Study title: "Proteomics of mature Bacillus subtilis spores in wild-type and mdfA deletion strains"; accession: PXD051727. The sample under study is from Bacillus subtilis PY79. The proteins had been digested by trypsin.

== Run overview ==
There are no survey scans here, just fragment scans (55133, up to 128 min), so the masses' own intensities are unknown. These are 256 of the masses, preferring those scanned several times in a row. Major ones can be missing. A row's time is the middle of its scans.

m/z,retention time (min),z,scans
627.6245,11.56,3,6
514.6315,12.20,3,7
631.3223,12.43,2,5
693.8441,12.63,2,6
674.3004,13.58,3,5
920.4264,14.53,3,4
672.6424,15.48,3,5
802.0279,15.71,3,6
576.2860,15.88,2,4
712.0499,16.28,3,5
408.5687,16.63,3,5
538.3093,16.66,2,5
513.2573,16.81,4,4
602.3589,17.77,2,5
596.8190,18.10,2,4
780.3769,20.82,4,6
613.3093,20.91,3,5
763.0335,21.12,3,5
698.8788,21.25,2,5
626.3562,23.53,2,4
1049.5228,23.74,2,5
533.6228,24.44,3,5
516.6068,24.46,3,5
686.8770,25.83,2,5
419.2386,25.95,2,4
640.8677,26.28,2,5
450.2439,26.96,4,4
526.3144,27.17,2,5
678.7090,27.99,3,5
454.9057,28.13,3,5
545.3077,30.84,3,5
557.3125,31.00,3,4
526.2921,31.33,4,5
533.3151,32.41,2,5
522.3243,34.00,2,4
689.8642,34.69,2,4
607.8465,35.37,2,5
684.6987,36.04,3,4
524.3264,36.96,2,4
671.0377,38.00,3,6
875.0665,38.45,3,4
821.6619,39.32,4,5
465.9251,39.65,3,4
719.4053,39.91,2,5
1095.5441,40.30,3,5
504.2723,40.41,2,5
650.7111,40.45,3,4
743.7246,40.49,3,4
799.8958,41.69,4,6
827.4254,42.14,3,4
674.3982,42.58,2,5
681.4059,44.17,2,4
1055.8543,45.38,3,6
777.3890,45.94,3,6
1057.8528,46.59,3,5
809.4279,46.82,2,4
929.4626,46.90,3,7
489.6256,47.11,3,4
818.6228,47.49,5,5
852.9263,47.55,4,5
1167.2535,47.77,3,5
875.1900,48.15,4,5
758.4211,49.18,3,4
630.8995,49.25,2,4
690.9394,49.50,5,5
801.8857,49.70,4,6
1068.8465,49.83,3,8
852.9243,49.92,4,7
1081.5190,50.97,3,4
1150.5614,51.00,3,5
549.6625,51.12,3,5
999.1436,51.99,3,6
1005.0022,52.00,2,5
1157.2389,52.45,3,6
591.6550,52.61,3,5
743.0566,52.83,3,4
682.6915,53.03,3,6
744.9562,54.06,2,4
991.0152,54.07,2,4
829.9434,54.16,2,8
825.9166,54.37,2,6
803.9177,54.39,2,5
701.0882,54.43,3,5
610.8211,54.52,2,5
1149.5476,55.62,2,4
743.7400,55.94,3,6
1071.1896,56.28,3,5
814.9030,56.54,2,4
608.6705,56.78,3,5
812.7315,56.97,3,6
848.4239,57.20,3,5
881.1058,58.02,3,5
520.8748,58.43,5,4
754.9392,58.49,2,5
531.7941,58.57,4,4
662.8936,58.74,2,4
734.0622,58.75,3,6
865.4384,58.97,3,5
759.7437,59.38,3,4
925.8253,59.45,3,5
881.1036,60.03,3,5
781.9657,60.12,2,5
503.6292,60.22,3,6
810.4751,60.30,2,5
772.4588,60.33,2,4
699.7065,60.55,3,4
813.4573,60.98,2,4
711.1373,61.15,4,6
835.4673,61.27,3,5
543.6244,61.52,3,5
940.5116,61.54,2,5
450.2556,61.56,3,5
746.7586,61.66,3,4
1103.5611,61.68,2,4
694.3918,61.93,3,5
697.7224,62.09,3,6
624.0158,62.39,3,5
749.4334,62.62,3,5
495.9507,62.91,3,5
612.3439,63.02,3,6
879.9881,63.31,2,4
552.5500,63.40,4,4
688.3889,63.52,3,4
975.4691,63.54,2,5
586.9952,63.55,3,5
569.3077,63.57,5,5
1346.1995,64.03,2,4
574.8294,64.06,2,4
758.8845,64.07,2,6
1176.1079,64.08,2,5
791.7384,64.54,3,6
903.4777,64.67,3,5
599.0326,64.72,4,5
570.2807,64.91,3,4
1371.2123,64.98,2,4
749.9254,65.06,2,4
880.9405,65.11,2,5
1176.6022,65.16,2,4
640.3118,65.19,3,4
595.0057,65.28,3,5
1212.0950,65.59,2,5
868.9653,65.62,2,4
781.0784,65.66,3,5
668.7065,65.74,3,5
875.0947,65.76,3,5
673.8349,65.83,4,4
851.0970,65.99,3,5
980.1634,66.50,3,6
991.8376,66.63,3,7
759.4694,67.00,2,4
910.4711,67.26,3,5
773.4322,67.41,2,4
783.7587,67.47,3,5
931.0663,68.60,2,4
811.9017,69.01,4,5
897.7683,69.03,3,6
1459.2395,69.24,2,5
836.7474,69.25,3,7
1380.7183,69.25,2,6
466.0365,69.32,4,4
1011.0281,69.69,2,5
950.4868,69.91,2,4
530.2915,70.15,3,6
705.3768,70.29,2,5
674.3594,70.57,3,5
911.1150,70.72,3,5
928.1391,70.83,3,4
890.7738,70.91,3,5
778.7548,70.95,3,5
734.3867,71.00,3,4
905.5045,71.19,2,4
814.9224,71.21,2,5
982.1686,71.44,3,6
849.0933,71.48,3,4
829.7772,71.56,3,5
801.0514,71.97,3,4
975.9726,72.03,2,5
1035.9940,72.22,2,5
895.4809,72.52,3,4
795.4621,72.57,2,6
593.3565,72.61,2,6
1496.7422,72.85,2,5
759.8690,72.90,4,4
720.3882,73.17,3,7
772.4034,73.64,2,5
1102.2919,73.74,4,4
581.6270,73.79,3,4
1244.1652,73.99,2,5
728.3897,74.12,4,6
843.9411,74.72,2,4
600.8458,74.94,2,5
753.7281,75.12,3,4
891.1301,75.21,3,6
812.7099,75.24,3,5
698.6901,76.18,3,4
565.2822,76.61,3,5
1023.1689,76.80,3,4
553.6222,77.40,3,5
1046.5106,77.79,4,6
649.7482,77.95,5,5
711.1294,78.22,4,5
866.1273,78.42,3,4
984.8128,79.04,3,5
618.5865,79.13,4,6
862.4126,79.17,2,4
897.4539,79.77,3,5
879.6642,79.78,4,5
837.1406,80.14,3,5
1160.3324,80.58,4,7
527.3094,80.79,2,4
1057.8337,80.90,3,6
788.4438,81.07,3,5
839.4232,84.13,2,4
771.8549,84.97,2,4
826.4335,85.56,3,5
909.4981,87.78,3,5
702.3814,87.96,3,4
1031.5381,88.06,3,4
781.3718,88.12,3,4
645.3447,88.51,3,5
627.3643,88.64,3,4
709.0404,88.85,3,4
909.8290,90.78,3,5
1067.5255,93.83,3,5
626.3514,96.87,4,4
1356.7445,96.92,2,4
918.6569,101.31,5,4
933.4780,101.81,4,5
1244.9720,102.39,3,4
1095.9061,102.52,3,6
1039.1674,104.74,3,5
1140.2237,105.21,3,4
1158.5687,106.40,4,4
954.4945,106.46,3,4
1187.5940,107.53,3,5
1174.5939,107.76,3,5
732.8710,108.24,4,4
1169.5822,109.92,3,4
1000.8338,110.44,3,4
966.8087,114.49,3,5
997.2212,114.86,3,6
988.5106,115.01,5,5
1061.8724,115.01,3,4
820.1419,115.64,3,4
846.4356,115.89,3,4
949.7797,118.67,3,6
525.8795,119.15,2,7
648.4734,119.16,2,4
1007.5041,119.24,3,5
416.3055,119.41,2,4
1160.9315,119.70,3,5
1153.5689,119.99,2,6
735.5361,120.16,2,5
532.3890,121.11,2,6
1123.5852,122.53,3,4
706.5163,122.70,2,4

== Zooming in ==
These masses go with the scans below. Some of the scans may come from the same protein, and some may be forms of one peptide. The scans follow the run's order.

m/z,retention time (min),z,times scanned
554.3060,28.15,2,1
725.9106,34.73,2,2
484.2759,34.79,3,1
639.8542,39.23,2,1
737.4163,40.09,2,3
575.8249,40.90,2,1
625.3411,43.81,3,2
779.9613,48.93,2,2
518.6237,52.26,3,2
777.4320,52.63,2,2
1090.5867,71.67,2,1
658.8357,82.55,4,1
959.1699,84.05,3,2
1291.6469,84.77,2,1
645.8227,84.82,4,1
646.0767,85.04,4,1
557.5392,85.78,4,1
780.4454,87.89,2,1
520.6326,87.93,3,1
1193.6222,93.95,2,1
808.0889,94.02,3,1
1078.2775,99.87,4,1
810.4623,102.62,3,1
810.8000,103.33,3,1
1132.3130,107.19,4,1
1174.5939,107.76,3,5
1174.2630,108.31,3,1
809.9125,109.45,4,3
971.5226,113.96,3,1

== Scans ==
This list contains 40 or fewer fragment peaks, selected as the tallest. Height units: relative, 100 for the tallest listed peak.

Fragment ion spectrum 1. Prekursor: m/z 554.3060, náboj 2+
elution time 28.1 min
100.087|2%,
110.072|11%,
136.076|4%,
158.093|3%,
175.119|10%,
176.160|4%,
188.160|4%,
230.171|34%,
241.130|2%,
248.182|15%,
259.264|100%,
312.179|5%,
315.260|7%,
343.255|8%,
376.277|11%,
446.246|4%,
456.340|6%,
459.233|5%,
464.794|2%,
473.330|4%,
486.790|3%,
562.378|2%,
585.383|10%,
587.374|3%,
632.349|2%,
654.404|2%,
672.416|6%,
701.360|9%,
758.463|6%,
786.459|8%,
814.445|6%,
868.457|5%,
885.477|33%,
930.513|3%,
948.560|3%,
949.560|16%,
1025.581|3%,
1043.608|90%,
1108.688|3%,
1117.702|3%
Likeliest peptide: [+229.1629]-ILESNM[+15.9949]R (confidence 0.90)
Source protein: UPF0702 transmembrane protein YdfS (ydfS, P96697)
Fragment assignments: y1-17 (158.093), y1 (175.119), tag ion (230.171), a1 (315.260), b1 (343.255), b2 (456.340), y4-64 (459.233), b3 (585.383), b4-18 (654.404), b4 (672.416), y6-64 (701.360), a5 (758.463), b5 (786.459)

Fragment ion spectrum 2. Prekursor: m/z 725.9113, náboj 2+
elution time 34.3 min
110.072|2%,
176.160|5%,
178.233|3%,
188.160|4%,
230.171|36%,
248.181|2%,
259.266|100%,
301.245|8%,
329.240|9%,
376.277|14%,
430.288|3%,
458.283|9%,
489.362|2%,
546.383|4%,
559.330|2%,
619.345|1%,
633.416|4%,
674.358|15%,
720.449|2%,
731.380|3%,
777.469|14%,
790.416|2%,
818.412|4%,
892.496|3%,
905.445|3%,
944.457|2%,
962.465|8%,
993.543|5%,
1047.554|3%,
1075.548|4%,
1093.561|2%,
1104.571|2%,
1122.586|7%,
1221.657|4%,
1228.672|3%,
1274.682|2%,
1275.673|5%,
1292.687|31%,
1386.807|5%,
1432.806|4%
Likeliest peptide: [+229.1629]-MNQSQSGLK[+229.1629] (confidence 0.60)
Source protein: Gamma-aminobutyric acid permease (gabP, P46349), if the peptide is right
Fragment assignments: tag ion (230.171), y1 (376.277), y2 (489.362), y3 (546.383), y4 (633.416), a5 (790.416), b5 (818.412), b6 (905.445), b7-18 (944.457), b7 (962.465), a8 (1047.554), b8 (1075.548)

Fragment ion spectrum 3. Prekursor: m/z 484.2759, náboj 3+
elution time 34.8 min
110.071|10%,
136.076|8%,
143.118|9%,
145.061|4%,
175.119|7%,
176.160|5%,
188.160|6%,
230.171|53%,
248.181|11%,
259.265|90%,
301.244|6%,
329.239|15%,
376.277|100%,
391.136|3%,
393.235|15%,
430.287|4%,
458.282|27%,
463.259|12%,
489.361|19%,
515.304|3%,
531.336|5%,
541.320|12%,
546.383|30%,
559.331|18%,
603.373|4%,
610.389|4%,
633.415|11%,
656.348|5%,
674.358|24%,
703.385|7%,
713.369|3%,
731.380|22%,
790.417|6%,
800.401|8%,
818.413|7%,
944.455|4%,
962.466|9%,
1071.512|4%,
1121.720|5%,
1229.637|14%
Likeliest peptide: [+229.1629]-MNQSQSGLK[+229.1629] (confidence 0.60)
Source protein: Gamma-aminobutyric acid permease (gabP, P46349), if the peptide is right
Fragment assignments: tag ion (230.171), y1 (376.277), y2 (489.361), y3 (546.383), y4 (633.415), b5-18 (800.401), b5 (818.413), b7-18 (944.455), b7 (962.466)

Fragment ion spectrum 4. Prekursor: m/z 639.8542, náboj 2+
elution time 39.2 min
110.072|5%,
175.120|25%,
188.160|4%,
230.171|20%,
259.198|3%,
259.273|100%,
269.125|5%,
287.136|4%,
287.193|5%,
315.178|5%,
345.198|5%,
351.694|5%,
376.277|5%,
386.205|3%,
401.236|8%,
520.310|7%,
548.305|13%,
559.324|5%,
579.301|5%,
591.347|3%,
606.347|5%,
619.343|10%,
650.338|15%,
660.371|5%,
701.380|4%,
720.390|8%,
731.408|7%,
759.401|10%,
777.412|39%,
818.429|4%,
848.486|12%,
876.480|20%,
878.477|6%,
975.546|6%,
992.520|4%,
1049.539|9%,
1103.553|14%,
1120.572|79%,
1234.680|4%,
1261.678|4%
Likeliest peptide: [+229.1629]-GNFATGVVER (confidence 0.99)
Source protein: Uncharacterized protein YqhY (yqhY, P54519)
Fragment assignments: y1 (175.120), tag ion (230.171), a1 (259.198), y2-17 (287.136), b1 (287.193), y3-17 (386.205), b2 (401.236), a3 (520.310), b3 (548.305), y5 (559.324), a4 (591.347), b4 (619.343), y6 (660.371), b5 (720.390), y7 (731.408), b6-18 (759.401), b6 (777.412), a7 (848.486), b7 (876.480), y8 (878.477), b8 (975.546), y9 (992.520)

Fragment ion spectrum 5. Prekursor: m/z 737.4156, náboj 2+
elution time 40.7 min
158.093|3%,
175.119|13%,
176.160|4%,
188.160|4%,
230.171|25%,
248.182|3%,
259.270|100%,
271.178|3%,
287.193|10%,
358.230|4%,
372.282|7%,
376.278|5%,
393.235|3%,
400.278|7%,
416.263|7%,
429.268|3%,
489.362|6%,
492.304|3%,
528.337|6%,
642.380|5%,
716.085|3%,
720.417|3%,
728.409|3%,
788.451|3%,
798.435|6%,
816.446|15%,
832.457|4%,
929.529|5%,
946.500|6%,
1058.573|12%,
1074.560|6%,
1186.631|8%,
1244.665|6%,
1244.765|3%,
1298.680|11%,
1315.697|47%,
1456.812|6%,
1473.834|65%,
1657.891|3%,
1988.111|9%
Likeliest peptide: [+229.1629]-GIQNSSIEQIR (confidence 0.99)
Source protein: Biofilm-forming protein (BSU_18596, L8E9J0)
Fragment assignments: y1-17 (158.093), y1 (175.119), tag ion (230.171), y2-17 (271.178), b1 (287.193), a2 (372.282), b2 (400.278), y3 (416.263), b3 (528.337), b4 (642.380), p-18(2+) (728.409), a6 (788.451), b6-18 (798.435), b6 (816.446), y7 (832.457), b7 (929.529), y8 (946.500), b8 (1058.573), y9 (1074.560), b9 (1186.631), p (1473.834)

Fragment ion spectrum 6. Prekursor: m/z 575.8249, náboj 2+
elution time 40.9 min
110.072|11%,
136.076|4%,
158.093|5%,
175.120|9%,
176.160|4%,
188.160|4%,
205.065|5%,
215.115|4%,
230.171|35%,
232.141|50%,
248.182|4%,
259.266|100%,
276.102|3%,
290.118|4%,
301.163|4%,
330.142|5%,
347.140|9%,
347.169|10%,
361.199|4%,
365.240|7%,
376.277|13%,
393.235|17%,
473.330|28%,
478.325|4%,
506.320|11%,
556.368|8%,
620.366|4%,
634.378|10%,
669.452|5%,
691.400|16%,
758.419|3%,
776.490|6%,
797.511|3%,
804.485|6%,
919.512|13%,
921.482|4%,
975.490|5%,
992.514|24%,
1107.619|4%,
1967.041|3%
Likeliest peptide: [+229.1629]-YIQGLN[+0.9840]GR (confidence 0.99)
Source protein: Leucine dehydrogenase (yqiT, P54531)
Fragment assignments: immonium Y (136.076), y1-17 (158.093), y1 (175.120), y2-17 (215.115), tag ion (230.171), y2 (232.141), y3-17 (330.142), y3 (347.169), a1 (365.240), b1 (393.235), a2 (478.325), b2 (506.320), b3 (634.378), b4 (691.400), y7 (758.419), a5 (776.490), b5 (804.485), b6 (919.512)

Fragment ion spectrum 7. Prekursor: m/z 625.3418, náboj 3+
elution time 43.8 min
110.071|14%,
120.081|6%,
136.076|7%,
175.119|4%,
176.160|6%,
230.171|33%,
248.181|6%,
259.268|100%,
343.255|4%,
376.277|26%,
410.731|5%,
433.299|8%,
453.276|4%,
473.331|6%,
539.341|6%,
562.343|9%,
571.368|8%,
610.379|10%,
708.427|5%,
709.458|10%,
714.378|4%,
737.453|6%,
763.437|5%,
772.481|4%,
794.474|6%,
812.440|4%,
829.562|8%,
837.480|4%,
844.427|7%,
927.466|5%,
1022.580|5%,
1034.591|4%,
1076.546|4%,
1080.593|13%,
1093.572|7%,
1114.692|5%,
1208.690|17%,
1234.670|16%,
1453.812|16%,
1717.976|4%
Likeliest peptide: [+229.1629]-HFAEETSAPLEGK[+229.1629] (confidence 0.90)
Source protein: Coenzyme A biosynthesis bifunctional protein CoaBC (coaBC, O35033)
Fragment assignments: immonium H (110.071), immonium F (120.081), tag ion (230.171), y1 (376.277), y2 (433.299), y3 (562.343), b4 (714.378), y5 (772.481)

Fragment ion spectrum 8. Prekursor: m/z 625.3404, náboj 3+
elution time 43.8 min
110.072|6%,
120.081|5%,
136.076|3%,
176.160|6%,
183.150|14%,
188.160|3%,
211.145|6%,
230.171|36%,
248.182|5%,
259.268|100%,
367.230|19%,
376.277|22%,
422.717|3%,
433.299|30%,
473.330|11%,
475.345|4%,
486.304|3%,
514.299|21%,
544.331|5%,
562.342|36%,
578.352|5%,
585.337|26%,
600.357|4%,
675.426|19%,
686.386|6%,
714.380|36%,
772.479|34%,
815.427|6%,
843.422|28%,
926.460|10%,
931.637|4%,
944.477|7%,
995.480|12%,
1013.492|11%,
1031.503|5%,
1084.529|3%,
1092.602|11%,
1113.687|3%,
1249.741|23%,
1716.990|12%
The same precursor as scan 7 and at about the same time. Recurring here: scan 7's b4, y1, y2, y3 and y5.
Likeliest peptide: [+229.1629]-HFAEETSAPLEGK[+229.1629] (confidence 0.99)
Source protein: Coenzyme A biosynthesis bifunctional protein CoaBC (coaBC, O35033)
Fragment assignments: immonium H (110.072), immonium F (120.081), internal-PL-28 (183.150), internal-PL (211.145), tag ion (230.171), b1 (367.230), y1 (376.277), y2 (433.299), a2 (486.304), b2 (514.299), y3-18 (544.331), y3 (562.342), b3 (585.337), y4 (675.426), a4 (686.386), b4 (714.380), y5 (772.479), a5 (815.427), b5 (843.422), b6-18 (926.460), b6 (944.477), b7-18 (1013.492), b7 (1031.503), b8-18 (1084.529)

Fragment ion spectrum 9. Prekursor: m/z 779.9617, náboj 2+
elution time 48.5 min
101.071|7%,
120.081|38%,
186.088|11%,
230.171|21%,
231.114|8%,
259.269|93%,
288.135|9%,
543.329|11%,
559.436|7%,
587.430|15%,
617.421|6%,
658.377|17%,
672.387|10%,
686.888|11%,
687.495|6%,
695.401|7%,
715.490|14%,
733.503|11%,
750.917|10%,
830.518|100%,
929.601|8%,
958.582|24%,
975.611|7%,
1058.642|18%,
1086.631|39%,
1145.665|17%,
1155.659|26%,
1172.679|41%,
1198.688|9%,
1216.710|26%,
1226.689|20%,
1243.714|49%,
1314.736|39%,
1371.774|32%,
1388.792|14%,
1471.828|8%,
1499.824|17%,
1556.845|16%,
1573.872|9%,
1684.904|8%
Likeliest peptide: unassigned

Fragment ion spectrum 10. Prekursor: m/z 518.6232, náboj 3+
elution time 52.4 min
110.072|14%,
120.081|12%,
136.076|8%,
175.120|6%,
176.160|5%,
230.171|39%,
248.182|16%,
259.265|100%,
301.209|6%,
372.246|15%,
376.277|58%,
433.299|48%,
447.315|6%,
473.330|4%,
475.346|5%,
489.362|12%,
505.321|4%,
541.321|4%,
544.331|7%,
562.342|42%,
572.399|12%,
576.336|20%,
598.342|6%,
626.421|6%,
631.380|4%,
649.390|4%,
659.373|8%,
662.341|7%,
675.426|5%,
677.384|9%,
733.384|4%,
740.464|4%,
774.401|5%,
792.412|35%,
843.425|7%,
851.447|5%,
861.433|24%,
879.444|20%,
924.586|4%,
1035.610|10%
Likeliest peptide: [+229.1629]-AAFGTDSLEGK[+229.1629] (confidence 0.99)
Source protein: Leucine dehydrogenase (yqiT, P54531)
Fragment assignments: immonium F (120.081), tag ion (230.171), b1 (301.209), b2 (372.246), y1 (376.277), y2 (433.299), y3-18 (544.331), y3 (562.342), b4 (576.336), a5 (649.390), b5-18 (659.373), y4 (675.426), b5 (677.384), b6-18 (774.401), b6 (792.412), a7 (851.447), b7-18 (861.433), b7 (879.444)

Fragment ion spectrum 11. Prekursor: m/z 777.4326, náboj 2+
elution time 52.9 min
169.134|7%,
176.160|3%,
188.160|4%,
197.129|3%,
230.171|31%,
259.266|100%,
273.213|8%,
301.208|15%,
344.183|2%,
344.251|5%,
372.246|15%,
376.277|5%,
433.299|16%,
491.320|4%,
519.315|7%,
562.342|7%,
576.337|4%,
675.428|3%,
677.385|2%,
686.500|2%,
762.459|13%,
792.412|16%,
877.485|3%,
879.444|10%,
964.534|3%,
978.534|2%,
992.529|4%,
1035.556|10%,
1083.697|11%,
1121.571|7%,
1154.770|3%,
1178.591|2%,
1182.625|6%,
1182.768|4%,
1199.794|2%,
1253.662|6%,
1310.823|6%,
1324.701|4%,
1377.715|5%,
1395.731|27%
The same neutral mass as scan 10, in a different charge state. The peaks in common include scan 10's b4, b5, b6, b7, y1, y2, y3 and y4.
Likeliest peptide: [+229.1629]-AAFGTDSLEGK[+229.1629] (confidence 0.99)
Source protein: Leucine dehydrogenase (yqiT, P54531)
Fragment assignments: tag ion (230.171), a1 (273.213), b1 (301.208), a2 (344.251), b2 (372.246), y1 (376.277), y2 (433.299), a3 (491.320), b3 (519.315), y3 (562.342), b4 (576.337), y4 (675.428), b5 (677.385), y5 (762.459), b6 (792.412), y6 (877.485), b7 (879.444), a8 (964.534), y7 (978.534), b8 (992.529), y8 (1035.556), b9 (1121.571), b10 (1178.591), y9 (1182.625), y10 (1253.662)

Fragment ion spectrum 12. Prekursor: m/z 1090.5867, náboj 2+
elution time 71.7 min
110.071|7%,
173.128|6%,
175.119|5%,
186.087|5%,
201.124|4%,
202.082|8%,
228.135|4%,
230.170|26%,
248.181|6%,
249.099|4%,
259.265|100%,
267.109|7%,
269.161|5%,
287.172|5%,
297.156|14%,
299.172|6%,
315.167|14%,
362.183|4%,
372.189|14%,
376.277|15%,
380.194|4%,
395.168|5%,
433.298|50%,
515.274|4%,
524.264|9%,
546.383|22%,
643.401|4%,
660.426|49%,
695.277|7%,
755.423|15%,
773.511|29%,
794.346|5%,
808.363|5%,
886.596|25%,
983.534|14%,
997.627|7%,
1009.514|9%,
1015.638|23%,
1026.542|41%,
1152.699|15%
Likeliest peptide: unknown

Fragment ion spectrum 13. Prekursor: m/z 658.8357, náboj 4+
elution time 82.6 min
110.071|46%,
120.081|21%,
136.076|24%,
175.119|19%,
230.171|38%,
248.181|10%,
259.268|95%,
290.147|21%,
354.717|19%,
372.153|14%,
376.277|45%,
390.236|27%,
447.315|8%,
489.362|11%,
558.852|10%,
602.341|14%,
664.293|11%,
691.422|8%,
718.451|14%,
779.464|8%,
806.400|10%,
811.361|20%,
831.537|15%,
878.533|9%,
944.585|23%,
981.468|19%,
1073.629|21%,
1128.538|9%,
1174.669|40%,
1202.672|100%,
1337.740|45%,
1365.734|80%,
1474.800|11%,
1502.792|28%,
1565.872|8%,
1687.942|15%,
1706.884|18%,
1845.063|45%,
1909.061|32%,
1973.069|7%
Likeliest peptide: [+229.1629]-LEK[+229.1629]DEEYHFGIFTASDDR via the M+2 peak (confidence 0.99)
Source protein: Probable N-acetyltransferase YjcK (yjcK, O31633)
Fragment assignments: immonium H (110.071), immonium F (120.081), immonium Y (136.076), y1 (175.119), tag ion (230.171), y2 (290.147), internal-EK[+229.1629]D (602.341), y6 (664.293), y7 (811.361), b4 (944.585), y9 (981.468), b5 (1073.629), y10 (1128.538), a6 (1174.669), b6 (1202.672), a7 (1337.740), b7 (1365.734), a8 (1474.800), b8 (1502.792), b10 (1706.884)

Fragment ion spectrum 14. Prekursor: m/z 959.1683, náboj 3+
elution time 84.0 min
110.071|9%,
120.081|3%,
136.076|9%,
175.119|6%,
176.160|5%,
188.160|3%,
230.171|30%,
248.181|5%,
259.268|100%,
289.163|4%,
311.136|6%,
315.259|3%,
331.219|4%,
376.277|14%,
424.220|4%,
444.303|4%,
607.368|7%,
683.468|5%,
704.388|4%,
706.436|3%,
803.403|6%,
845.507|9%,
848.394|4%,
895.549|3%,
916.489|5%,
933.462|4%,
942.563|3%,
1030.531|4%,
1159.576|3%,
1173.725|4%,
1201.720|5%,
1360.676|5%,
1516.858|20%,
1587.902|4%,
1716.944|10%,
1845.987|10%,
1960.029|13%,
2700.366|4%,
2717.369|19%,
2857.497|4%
Likeliest peptide: [+229.1629]-TIYVRPLEVTDAEENLGLQSENR (confidence 0.99)
Source protein: Probable N-acetyltransferase YjcK (yjcK, O31633)
Fragment assignments: immonium Y (136.076), y1 (175.119), tag ion (230.171), y2 (289.163), b1 (331.219), b2 (444.303), b3 (607.368), b4 (706.436), y7 (803.403), b5-17 (845.507), y8 (916.489), b6-17 (942.563), y9 (1030.531), y10 (1159.576), a8 (1173.725), b8 (1201.720), b11 (1516.858), b12 (1587.902), b13 (1716.944), b14 (1845.987), b15 (1960.029)

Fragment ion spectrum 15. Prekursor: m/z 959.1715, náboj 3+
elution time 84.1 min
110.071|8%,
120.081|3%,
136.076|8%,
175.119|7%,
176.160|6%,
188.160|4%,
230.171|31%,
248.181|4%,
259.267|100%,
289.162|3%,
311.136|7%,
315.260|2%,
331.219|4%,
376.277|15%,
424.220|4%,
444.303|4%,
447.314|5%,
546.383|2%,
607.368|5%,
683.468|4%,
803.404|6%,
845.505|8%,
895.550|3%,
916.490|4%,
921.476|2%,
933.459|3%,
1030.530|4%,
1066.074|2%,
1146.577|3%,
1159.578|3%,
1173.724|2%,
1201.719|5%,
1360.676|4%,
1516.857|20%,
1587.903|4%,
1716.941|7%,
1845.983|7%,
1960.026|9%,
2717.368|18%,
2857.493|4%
The same precursor as scan 14 and at about the same time. The peaks in common include that scan's b14, b15, y1, y2, y7, y8, y9 and y10.
Likeliest peptide: [+229.1629]-TIYVRPLEVTDAEENLGLQSENR (confidence 0.99)
Source protein: Probable N-acetyltransferase YjcK (yjcK, O31633)
Fragment assignments: immonium Y (136.076), y1 (175.119), tag ion (230.171), y2 (289.162), b1 (331.219), b2 (444.303), b3 (607.368), y7 (803.404), b5-17 (845.505), y8 (916.490), y9 (1030.530), y10 (1159.578), a8 (1173.724), b8 (1201.719), b11 (1516.857), b12 (1587.903), b13 (1716.941), b14 (1845.983), b15 (1960.026)

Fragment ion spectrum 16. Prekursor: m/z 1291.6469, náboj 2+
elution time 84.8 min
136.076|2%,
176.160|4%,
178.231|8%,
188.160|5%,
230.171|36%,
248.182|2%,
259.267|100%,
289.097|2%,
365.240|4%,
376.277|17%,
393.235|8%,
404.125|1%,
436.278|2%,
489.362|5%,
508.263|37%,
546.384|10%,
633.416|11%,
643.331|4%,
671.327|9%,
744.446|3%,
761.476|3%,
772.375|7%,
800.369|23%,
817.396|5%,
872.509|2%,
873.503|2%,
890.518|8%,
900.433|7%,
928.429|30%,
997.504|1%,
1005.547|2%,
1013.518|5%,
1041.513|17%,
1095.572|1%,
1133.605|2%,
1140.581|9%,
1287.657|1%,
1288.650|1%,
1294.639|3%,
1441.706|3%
Likeliest peptide: [+229.1629]-YDYEQLVFC[+57.0215]QDEQSGLK[+229.1629] via the M+2 peak (confidence 0.98)
Source protein: Leucine dehydrogenase (yqiT, P54531)
Fragment assignments: immonium Y (136.076), tag ion (230.171), internal-C[+57.0215]Q (289.097), a1 (365.240), y1 (376.277), b1 (393.235), internal-C[+57.0215]QD (404.125), y2 (489.362), b2 (508.263), y3 (546.384), y4 (633.416), a3 (643.331), b3 (671.327), y5-17 (744.446), y5 (761.476), a4 (772.375), b4 (800.369), y6-18 (872.509), y6 (890.518), a5 (900.433), b5 (928.429), y7 (1005.547), a6 (1013.518), b6 (1041.513), y8 (1133.605), b7 (1140.581), b8 (1287.657), b8+i (1288.650)

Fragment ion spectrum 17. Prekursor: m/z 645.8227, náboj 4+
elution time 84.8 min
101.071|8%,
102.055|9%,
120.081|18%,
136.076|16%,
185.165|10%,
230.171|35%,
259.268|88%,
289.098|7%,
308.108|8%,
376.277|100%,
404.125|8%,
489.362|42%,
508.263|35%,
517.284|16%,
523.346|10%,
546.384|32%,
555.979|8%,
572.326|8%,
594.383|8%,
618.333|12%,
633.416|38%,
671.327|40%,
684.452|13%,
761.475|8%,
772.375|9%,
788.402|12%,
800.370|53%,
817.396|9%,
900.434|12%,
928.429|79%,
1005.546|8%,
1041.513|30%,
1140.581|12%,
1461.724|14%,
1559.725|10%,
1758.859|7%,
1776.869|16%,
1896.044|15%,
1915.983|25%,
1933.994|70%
Likeliest peptide: [+229.1629]-YDYEQLVFC[+57.0215]QDEQSGLK[+229.1629] (confidence 0.99)
Source protein: Leucine dehydrogenase (yqiT, P54531)
Fragment assignments: immonium Q (101.071), immonium E (102.055), immonium F (120.081), immonium Y (136.076), tag ion (230.171), internal-C[+57.0215]Q (289.098), internal-FC[+57.0215] (308.108), y1 (376.277), internal-C[+57.0215]QD (404.125), y2 (489.362), b2 (508.263), y3 (546.384), y4 (633.416), b3 (671.327), y5 (761.475), a4 (772.375), b4 (800.370), a5 (900.434), b5 (928.429), y7 (1005.546), b6 (1041.513), b7 (1140.581)

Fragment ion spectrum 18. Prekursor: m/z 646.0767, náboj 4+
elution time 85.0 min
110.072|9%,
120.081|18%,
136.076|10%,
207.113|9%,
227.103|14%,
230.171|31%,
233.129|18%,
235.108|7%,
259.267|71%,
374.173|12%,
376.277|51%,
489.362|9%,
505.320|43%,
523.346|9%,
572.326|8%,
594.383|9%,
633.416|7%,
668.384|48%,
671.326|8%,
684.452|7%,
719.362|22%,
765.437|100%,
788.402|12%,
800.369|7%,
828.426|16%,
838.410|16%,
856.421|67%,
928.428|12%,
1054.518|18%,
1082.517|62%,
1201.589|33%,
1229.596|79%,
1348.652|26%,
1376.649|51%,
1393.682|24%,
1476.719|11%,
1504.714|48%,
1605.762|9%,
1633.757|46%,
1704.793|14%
Likeliest peptide: [+229.1629]-YDYEQLVFC[+57.0215]QDEQSGLK[+229.1629] via the M+1 peak (confidence 0.85)
Source protein: Leucine dehydrogenase (yqiT, P54531)
Fragment assignments: immonium F (120.081), immonium Y (136.076), tag ion (230.171), y1 (376.277), y2 (489.362), y4 (633.416), b3 (671.326), b4 (800.369), b5 (928.428)

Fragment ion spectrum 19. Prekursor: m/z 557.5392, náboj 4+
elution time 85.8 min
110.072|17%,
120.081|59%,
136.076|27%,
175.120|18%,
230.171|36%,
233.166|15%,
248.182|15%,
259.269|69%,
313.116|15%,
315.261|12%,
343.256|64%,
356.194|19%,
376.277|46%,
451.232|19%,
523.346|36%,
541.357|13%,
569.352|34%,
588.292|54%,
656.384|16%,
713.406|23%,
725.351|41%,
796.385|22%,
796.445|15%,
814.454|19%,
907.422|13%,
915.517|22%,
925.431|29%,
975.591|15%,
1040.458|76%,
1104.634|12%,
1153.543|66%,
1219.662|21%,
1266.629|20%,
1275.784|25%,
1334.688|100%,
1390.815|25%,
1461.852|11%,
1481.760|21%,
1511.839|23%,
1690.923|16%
Likeliest peptide: [+229.1629]-LPESGTFIIDEAHHFER (confidence 0.99)
Source protein: 3'-5' exonuclease DinG (dinG, P54394)
Fragment assignments: immonium H (110.072), immonium F (120.081), y1 (175.120), tag ion (230.171), a1 (315.261), b1 (343.256), y3 (451.232), a3 (541.357), b3 (569.352), y4 (588.292), b4 (656.384), b5 (713.406), y5 (725.351), y6 (796.385), b6-18 (796.445), b6 (814.454), y7-18 (907.422), y7 (925.431), y8 (1040.458), y9 (1153.543), y10 (1266.629)

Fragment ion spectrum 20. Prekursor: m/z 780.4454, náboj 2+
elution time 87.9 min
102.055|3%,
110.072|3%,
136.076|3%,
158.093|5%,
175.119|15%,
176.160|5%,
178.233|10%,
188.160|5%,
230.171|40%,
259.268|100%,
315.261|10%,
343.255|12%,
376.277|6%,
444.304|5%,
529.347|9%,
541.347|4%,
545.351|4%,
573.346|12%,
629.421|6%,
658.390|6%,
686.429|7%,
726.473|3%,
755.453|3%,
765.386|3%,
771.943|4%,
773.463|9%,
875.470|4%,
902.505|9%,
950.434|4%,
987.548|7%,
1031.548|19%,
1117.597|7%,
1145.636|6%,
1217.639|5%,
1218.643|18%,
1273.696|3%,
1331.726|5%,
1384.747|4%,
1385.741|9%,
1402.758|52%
Likeliest peptide: [+229.1629]-LTELSEELQLR (confidence 0.99)
Source protein: 3'-5' exonuclease DinG (dinG, P54394)
Fragment assignments: immonium E (102.055), y1-17 (158.093), y1 (175.119), tag ion (230.171), a1 (315.261), b1 (343.255), b2 (444.304), y4 (529.347), a3 (545.351), b3 (573.346), y5 (658.390), b4 (686.429), b5-18 (755.453), b5 (773.463), b6 (902.505), y8 (987.548), b7 (1031.548), y10 (1217.639)

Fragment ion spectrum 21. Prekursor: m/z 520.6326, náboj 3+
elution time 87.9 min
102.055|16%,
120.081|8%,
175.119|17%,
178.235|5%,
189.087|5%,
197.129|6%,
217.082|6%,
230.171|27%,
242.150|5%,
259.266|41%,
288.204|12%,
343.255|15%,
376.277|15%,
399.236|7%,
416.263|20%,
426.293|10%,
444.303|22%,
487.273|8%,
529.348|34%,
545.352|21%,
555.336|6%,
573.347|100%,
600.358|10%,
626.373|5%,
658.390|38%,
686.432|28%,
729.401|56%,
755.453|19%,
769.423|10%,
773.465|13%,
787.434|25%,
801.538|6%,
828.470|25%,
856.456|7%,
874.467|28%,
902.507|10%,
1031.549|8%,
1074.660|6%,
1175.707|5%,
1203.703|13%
Same neutral mass as scan 20, at another charge and at about the same time. The peaks in common include scan 20's b3, b4, b5, b6, b7, y1, y4 and y5.
Likeliest peptide: [+229.1629]-LTELSEELQLR (confidence 0.99)
Source protein: 3'-5' exonuclease DinG (dinG, P54394)
Fragment assignments: immonium E (102.055), y1 (175.119), internal-SE-28 (189.087), internal-SE (217.082), tag ion (230.171), internal-LQ (242.150), y2 (288.204), b1 (343.255), y3-17 (399.236), y3 (416.263), b2-18 (426.293), b2 (444.303), y4 (529.348), a3 (545.352), b3-18 (555.336), b3 (573.347), y5 (658.390), b4 (686.432), b5-18 (755.453), y6-18 (769.423), b5 (773.465), y6 (787.434), y7-18 (856.456), y7 (874.467), b6 (902.507), b7 (1031.549)

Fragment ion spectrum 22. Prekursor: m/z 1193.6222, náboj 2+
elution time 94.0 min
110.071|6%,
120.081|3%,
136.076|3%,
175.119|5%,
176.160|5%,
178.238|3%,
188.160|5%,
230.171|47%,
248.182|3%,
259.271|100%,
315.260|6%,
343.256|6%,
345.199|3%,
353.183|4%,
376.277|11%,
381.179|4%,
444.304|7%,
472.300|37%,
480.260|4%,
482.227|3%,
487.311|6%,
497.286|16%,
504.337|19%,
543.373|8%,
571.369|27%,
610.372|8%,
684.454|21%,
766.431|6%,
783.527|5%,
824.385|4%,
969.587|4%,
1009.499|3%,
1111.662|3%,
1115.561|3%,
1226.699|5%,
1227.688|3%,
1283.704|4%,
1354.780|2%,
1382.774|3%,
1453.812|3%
Likeliest peptide: [+229.1629]-LEVIVADEGDSFDFDQK[+229.1629] via the M+1 peak (confidence 0.99)
Source protein: Serine-protein kinase RsbW (rsbW, P17904)
Fragment assignments: immonium F (120.081), tag ion (230.171), a1 (315.260), b1 (343.256), y1 (376.277), a2 (444.304), b2 (472.300), y2-17 (487.311), y2 (504.337), a3 (543.373), b3 (571.369), b4 (684.454), y4 (766.431), b5 (783.527), b7 (969.587), y7 (1115.561)

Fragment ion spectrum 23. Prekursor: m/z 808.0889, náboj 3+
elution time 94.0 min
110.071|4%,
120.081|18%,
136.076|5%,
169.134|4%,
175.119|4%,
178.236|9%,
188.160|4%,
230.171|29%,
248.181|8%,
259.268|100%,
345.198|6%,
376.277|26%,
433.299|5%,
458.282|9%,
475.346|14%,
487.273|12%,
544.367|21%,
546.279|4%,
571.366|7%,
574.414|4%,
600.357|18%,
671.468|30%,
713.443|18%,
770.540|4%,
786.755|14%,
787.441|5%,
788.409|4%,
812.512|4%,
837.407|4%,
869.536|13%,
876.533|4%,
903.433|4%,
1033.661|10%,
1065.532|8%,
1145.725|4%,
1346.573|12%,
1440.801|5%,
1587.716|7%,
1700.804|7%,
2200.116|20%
Likeliest peptide: [+229.1629]-EQILVGFAAETQDIEHYAR via the M+3 peak (confidence 0.98)
Source protein: Coenzyme A biosynthesis bifunctional protein CoaBC (coaBC, O35033)
Fragment assignments: immonium H (110.071), immonium F (120.081), immonium Y (136.076), y1 (175.119), tag ion (230.171), b2 (487.273), y4 (546.279), b3 (600.357), b4 (713.443), y6 (788.409), b5 (812.512), b6 (869.536), y7 (903.433)

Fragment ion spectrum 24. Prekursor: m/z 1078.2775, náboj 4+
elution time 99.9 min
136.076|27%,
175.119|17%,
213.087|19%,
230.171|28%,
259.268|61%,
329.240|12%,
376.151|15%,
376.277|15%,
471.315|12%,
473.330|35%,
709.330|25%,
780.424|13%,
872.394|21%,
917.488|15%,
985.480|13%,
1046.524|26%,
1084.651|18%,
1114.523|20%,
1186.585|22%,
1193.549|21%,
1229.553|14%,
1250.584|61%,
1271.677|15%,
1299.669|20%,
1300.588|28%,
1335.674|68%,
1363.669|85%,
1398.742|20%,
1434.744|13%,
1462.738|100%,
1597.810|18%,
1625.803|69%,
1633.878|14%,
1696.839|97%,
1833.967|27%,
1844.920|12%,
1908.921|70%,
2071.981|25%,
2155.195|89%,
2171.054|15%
Likeliest peptide: [+229.1629]-HGDQIHEM[+15.9949]GIVYAPDYVINAGGVINVADELYGYNAER via the M+2 peak (confidence 0.90)
Source protein: Leucine dehydrogenase (yqiT, P54531)
Fragment assignments: immonium Y (136.076), y1 (175.119), internal-PD (213.087), tag ion (230.171), internal-PDY (376.151), y6 (709.330), b5 (780.424), y7 (872.394), b6 (917.488), y8 (985.480), b7 (1046.524), y9 (1114.523), b9-64 (1186.585), y10 (1229.553), b9 (1250.584), b10-64 (1299.669), y11 (1300.588), a10 (1335.674), b10 (1363.669), b11-64 (1398.742), a11 (1434.744), b11 (1462.738), b28(2+) (1597.810), b12 (1625.803), b13 (1696.839), b15-64 (1844.920), b15 (1908.921), b16 (2071.981), b17 (2171.054)

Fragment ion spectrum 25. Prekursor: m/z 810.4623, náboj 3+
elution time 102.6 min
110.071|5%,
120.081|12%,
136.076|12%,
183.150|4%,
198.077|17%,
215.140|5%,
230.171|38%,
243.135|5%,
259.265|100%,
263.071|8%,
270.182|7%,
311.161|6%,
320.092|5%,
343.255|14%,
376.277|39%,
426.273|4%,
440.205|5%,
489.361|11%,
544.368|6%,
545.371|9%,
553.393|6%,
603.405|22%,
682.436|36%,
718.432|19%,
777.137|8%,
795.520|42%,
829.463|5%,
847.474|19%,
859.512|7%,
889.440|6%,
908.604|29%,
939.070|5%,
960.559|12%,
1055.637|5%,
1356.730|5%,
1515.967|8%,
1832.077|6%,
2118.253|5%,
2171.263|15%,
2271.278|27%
Likeliest peptide: [+229.1629]-LPIELIM[+15.9949]DGEIIEN[+0.9840]NLK[+229.1629] (confidence 0.99)
Source protein: UPF0702 transmembrane protein YdfS (ydfS, P96697)
Fragment assignments: internal-IE-28 (215.140), tag ion (230.171), internal-IE (243.135), internal-M[+15.9949]D (263.071), internal-M[+15.9949]DG (320.092), b1 (343.255), y1 (376.277), y2 (489.361), b3 (553.393), y3 (603.405), b4 (682.436), y4 (718.432), b5 (795.520), y5-18 (829.463), y5 (847.474), b6 (908.604), y6 (960.559), b7 (1055.637), b10 (1356.730)

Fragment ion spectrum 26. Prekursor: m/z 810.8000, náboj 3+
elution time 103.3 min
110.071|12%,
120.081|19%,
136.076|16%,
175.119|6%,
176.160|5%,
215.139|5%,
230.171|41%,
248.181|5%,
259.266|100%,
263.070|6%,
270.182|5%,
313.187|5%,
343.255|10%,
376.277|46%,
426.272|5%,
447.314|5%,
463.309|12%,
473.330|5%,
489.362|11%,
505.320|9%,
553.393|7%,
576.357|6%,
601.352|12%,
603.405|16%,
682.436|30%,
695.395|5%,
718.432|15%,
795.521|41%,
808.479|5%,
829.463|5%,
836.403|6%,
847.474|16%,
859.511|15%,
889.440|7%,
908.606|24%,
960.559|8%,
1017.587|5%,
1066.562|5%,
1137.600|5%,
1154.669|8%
Likeliest peptide: [+229.1629]-LPIELIM[+15.9949]DGEIIEN[+0.9840]NLK[+229.1629] via the M+1 peak (confidence 0.90)
Source protein: UPF0702 transmembrane protein YdfS (ydfS, P96697)
Fragment assignments: tag ion (230.171), internal-M[+15.9949]D (263.070), b1 (343.255), y1 (376.277), y2 (489.362), b3 (553.393), y3 (603.405), b4 (682.436), y4 (718.432), b5 (795.521), y5-18 (829.463), y5 (847.474), b6 (908.606), y6 (960.559)

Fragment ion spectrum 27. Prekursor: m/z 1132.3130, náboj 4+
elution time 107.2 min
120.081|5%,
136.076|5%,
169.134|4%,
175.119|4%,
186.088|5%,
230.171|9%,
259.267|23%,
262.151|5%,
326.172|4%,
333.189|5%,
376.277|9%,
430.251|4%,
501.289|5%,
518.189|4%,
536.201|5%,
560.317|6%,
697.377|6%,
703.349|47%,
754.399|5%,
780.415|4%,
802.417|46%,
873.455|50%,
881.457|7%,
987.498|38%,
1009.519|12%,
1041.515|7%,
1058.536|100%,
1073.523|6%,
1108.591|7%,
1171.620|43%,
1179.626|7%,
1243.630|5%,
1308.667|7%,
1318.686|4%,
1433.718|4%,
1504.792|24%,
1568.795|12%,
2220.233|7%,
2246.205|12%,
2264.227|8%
Likeliest peptide: not identified

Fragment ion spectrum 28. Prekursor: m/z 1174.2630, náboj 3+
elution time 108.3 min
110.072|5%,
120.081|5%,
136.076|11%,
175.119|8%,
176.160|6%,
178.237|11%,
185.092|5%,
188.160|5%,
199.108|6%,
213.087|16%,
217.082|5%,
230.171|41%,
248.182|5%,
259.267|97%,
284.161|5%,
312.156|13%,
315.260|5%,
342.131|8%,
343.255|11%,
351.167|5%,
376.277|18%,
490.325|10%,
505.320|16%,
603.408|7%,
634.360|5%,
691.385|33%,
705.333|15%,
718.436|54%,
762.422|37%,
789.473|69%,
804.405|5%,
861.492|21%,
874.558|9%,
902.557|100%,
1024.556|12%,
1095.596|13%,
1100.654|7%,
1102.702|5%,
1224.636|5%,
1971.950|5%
Likeliest peptide: [+229.1629]-LFLDALPTTSVSEM[+15.9949]TDSELEAYVAGEK[+229.1629]E via the M+1 peak (confidence 0.99)
Source protein: 3'-5' exonuclease DinG (dinG, P54394)
Fragment assignments: immonium F (120.081), immonium Y (136.076), internal-PT (199.108), internal-SE (217.082), tag ion (230.171), a1 (315.260), b1 (343.255), b2 (490.325), y2 (505.320), b3 (603.408), y3 (634.360), y4 (691.385), b4 (718.436), y5 (762.422), b5 (789.473), y6 (861.492), a6 (874.558), b6 (902.557), y7 (1024.556), y8 (1095.596), b8 (1100.654), y9 (1224.636)

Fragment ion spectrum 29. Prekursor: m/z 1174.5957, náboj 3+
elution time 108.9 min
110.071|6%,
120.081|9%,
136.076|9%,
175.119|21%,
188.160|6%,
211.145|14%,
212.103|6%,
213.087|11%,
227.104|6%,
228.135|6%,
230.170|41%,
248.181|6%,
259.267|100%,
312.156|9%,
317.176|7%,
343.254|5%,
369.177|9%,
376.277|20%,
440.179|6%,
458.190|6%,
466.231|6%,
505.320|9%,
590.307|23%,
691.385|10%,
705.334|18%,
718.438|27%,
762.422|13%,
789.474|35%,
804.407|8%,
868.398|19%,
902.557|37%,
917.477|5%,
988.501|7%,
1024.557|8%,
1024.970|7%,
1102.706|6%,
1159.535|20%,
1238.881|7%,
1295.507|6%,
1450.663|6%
Likeliest peptide: [+229.1629]-LFLDALPTTSVSEM[+15.9949]TDSELEAYVAGEK[+229.1629]E via the M+2 peak (confidence 0.90)
Source protein: 3'-5' exonuclease DinG (dinG, P54394)
Fragment assignments: immonium F (120.081), immonium Y (136.076), internal-VAG (228.135), tag ion (230.170), b1 (343.254), y2 (505.320), y4 (691.385), b4 (718.438), y5 (762.422), b5 (789.474), b6 (902.557), y7 (1024.557)

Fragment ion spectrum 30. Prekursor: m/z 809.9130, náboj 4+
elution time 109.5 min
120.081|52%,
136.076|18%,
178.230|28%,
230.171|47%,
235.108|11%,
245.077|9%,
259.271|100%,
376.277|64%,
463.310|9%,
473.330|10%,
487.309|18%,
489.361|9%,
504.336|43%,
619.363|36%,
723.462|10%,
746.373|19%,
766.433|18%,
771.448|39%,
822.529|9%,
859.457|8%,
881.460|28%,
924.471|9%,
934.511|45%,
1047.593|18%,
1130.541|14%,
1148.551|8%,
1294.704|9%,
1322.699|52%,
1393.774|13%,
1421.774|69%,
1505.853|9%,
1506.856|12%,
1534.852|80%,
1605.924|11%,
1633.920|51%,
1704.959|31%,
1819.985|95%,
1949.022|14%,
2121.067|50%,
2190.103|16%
Likeliest peptide: [+229.1629]-FGVFEDRLEVIVADEGDSFDFDQK[+229.1629] via the M+1 peak (confidence 0.99)
Source protein: Serine-protein kinase RsbW (rsbW, P17904)
Fragment assignments: immonium F (120.081), tag ion (230.171), internal-SF (235.108), internal-ED (245.077), y1 (376.277), y2-17 (487.309), y2 (504.336), y3 (619.363), y4 (766.433), y5 (881.460), b6 (924.471), a9 (1294.704), b9 (1322.699), a10 (1393.774), b10 (1421.774), a11 (1506.856), b11 (1534.852), a12 (1605.924), b12 (1633.920), b13 (1704.959), b14 (1819.985), b15 (1949.022), b17 (2121.067), b18-18 (2190.103)

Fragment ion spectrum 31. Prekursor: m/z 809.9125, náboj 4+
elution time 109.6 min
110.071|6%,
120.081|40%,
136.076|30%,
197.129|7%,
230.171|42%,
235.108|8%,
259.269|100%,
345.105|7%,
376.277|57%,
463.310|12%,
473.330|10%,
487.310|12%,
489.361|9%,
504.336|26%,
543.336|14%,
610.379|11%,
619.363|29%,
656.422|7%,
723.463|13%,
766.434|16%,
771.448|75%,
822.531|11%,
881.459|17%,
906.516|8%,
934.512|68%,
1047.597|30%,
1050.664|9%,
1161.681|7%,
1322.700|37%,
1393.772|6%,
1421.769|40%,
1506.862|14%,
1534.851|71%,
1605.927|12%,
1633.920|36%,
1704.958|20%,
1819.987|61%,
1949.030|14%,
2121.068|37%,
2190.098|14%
Likeliest peptide: [+229.1629]-FGVFEDRLEVIVADEGDSFDFDQK[+229.1629] via the M+1 peak (confidence 0.99)
Source protein: Serine-protein kinase RsbW (rsbW, P17904)
Fragment assignments: immonium F (120.081), tag ion (230.171), internal-SF (235.108), y1 (376.277), y2-17 (487.310), y2 (504.336), y3 (619.363), y4 (766.434), y5 (881.459), b9 (1322.700), a10 (1393.772), b10 (1421.769), a11 (1506.862), b11 (1534.851), a12 (1605.927), b12 (1633.920), b13 (1704.958), b14 (1819.987), b15 (1949.030), b17 (2121.068), b18-18 (2190.098)

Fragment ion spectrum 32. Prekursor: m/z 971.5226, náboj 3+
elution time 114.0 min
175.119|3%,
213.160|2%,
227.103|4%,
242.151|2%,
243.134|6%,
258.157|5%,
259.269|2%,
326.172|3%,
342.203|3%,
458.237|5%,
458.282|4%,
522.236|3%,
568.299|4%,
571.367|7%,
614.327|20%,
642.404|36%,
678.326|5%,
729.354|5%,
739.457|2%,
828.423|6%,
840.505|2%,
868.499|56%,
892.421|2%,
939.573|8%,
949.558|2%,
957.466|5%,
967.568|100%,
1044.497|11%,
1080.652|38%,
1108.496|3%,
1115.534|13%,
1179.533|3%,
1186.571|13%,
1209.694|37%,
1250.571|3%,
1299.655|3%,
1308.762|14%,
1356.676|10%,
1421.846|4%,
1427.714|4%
Likeliest peptide: [+229.1629]-VEIAPEVIEVIAGIAASEVDGVAEM[+15.9949]R (confidence 0.99)
Source protein: Uncharacterized protein YqhY (yqhY, P54519)
Fragment assignments: y1 (175.119), internal-VI (213.160), internal-PE (227.103), internal-IAG (242.151), internal-EI (243.134), y2-64 (258.157), internal-PEV (326.172), internal-EVI (342.203), y4-64 (458.237), b2 (458.282), y4 (522.236), internal-PEVIE (568.299), b3 (571.367), y6-64 (614.327), b4 (642.404), y6 (678.326), y7-64 (729.354), b5 (739.457), y8-64 (828.423), a6 (840.505), b6 (868.499), y8 (892.421), a7 (939.573), b7-18 (949.558), y9-64 (957.466), b7 (967.568), y10-64 (1044.497), b8 (1080.652), y10 (1108.496), y11-64 (1115.534), y11 (1179.533), y12-64 (1186.571), b9 (1209.694), y12 (1250.571), y13-64 (1299.655), b10 (1308.762), y14-64 (1356.676), b11 (1421.846), y15-64 (1427.714)

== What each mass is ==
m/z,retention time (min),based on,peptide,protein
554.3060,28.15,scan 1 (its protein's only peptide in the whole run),[+229.1629]-ILESNM[+15.9949]R,ydfS (rests on one peptide)
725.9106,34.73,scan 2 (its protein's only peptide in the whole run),[+229.1629]-MNQSQSGLK[+229.1629] (uncertain),"gabP, if the peptide is right (rests on one peptide)"
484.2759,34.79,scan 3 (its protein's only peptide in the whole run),[+229.1629]-MNQSQSGLK[+229.1629] (uncertain),"gabP, if the peptide is right (rests on one peptide)"
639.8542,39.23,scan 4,[+229.1629]-GNFATGVVER,yqhY
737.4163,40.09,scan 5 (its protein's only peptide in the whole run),[+229.1629]-GIQNSSIEQIR,Biofilm-forming protein (L8E9J0) (rests on one peptide)
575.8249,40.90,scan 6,[+229.1629]-YIQGLN[+0.9840]GR,yqiT
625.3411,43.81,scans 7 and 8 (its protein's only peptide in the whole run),[+229.1629]-HFAEETSAPLEGK[+229.1629],coaBC (rests on one peptide)
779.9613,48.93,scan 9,unknown,-
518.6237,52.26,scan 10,[+229.1629]-AAFGTDSLEGK[+229.1629],yqiT
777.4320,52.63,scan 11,[+229.1629]-AAFGTDSLEGK[+229.1629],yqiT
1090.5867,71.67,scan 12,unknown,-
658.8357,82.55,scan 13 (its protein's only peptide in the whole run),[+229.1629]-LEK[+229.1629]DEEYHFGIFTASDDR via the M+2 peak,yjcK (rests on one peptide)
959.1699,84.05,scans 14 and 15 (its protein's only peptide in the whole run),[+229.1629]-TIYVRPLEVTDAEENLGLQSENR,yjcK (rests on one peptide)
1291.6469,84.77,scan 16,[+229.1629]-YDYEQLVFC[+57.0215]QDEQSGLK[+229.1629] via the M+2 peak,yqiT
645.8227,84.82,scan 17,[+229.1629]-YDYEQLVFC[+57.0215]QDEQSGLK[+229.1629],yqiT
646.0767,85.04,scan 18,[+229.1629]-YDYEQLVFC[+57.0215]QDEQSGLK[+229.1629] via the M+1 peak,yqiT
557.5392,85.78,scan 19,[+229.1629]-LPESGTFIIDEAHHFER,dinG
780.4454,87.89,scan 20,[+229.1629]-LTELSEELQLR,dinG
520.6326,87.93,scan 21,[+229.1629]-LTELSEELQLR,dinG
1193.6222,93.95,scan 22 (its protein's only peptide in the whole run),[+229.1629]-LEVIVADEGDSFDFDQK[+229.1629] via the M+1 peak,rsbW (rests on one peptide)
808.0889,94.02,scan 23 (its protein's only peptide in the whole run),[+229.1629]-EQILVGFAAETQDIEHYAR via the M+3 peak,coaBC (rests on one peptide)
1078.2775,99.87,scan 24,[+229.1629]-HGDQIHEM[+15.9949]GIVYAPDYVINAGGVINVADELYGYNAER via the M+2 peak,yqiT
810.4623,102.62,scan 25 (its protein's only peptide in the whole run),[+229.1629]-LPIELIM[+15.9949]DGEIIEN[+0.9840]NLK[+229.1629],ydfS (rests on one peptide)
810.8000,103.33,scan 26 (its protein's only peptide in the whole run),[+229.1629]-LPIELIM[+15.9949]DGEIIEN[+0.9840]NLK[+229.1629] via the M+1 peak,ydfS (rests on one peptide)
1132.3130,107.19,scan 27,unknown,-
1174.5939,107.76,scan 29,[+229.1629]-LFLDALPTTSVSEM[+15.9949]TDSELEAYVAGEK[+229.1629]E via the M+2 peak,dinG
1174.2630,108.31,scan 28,[+229.1629]-LFLDALPTTSVSEM[+15.9949]TDSELEAYVAGEK[+229.1629]E via the M+1 peak,dinG
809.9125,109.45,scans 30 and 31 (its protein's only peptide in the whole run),[+229.1629]-FGVFEDRLEVIVADEGDSFDFDQK[+229.1629] via the M+1 peak,rsbW (rests on one peptide)
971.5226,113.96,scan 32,[+229.1629]-VEIAPEVIEVIAGIAASEVDGVAEM[+15.9949]R,yqhY

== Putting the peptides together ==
- Scans 1, 25 and 26: 2 peptides of UPF0702 transmembrane protein YdfS (ydfS, P96697). These scans cover residues 102-108 and 169-185 of its 235 residues.
- Scans 4 and 32: 2 peptides of Uncharacterized protein YqhY (yqhY, P54519). These scans cover residues 19-54 of its 135 residues.
- Scans 6, 10, 11, 16, 17, 18 and 24: 4 peptides of Leucine dehydrogenase (yqiT, P54531). These scans cover residues 10-26, 102-109, 164-174 and 269-305 of its 364 residues.
- Scans 7, 8 and 23: 2 peptides of Coenzyme A biosynthesis bifunctional protein CoaBC (coaBC, O35033). These scans cover residues 178-190 and 319-337 of its 406 residues.
- Scans 13, 14 and 15: 2 peptides of Probable N-acetyltransferase YjcK (yjcK, O31633). These scans cover residues 6-28 and 59-76 of its 181 residues.
- Scans 19, 20, 21, 28 and 29: 3 peptides of 3'-5' exonuclease DinG (dinG, P54394). These scans cover residues 135-145, 453-469 and 904-931 of its 931 residues.
- Scans 22, 30 and 31: 2 peptides of Serine-protein kinase RsbW (rsbW, P17904). These scans cover residues 71-94 of its 160 residues.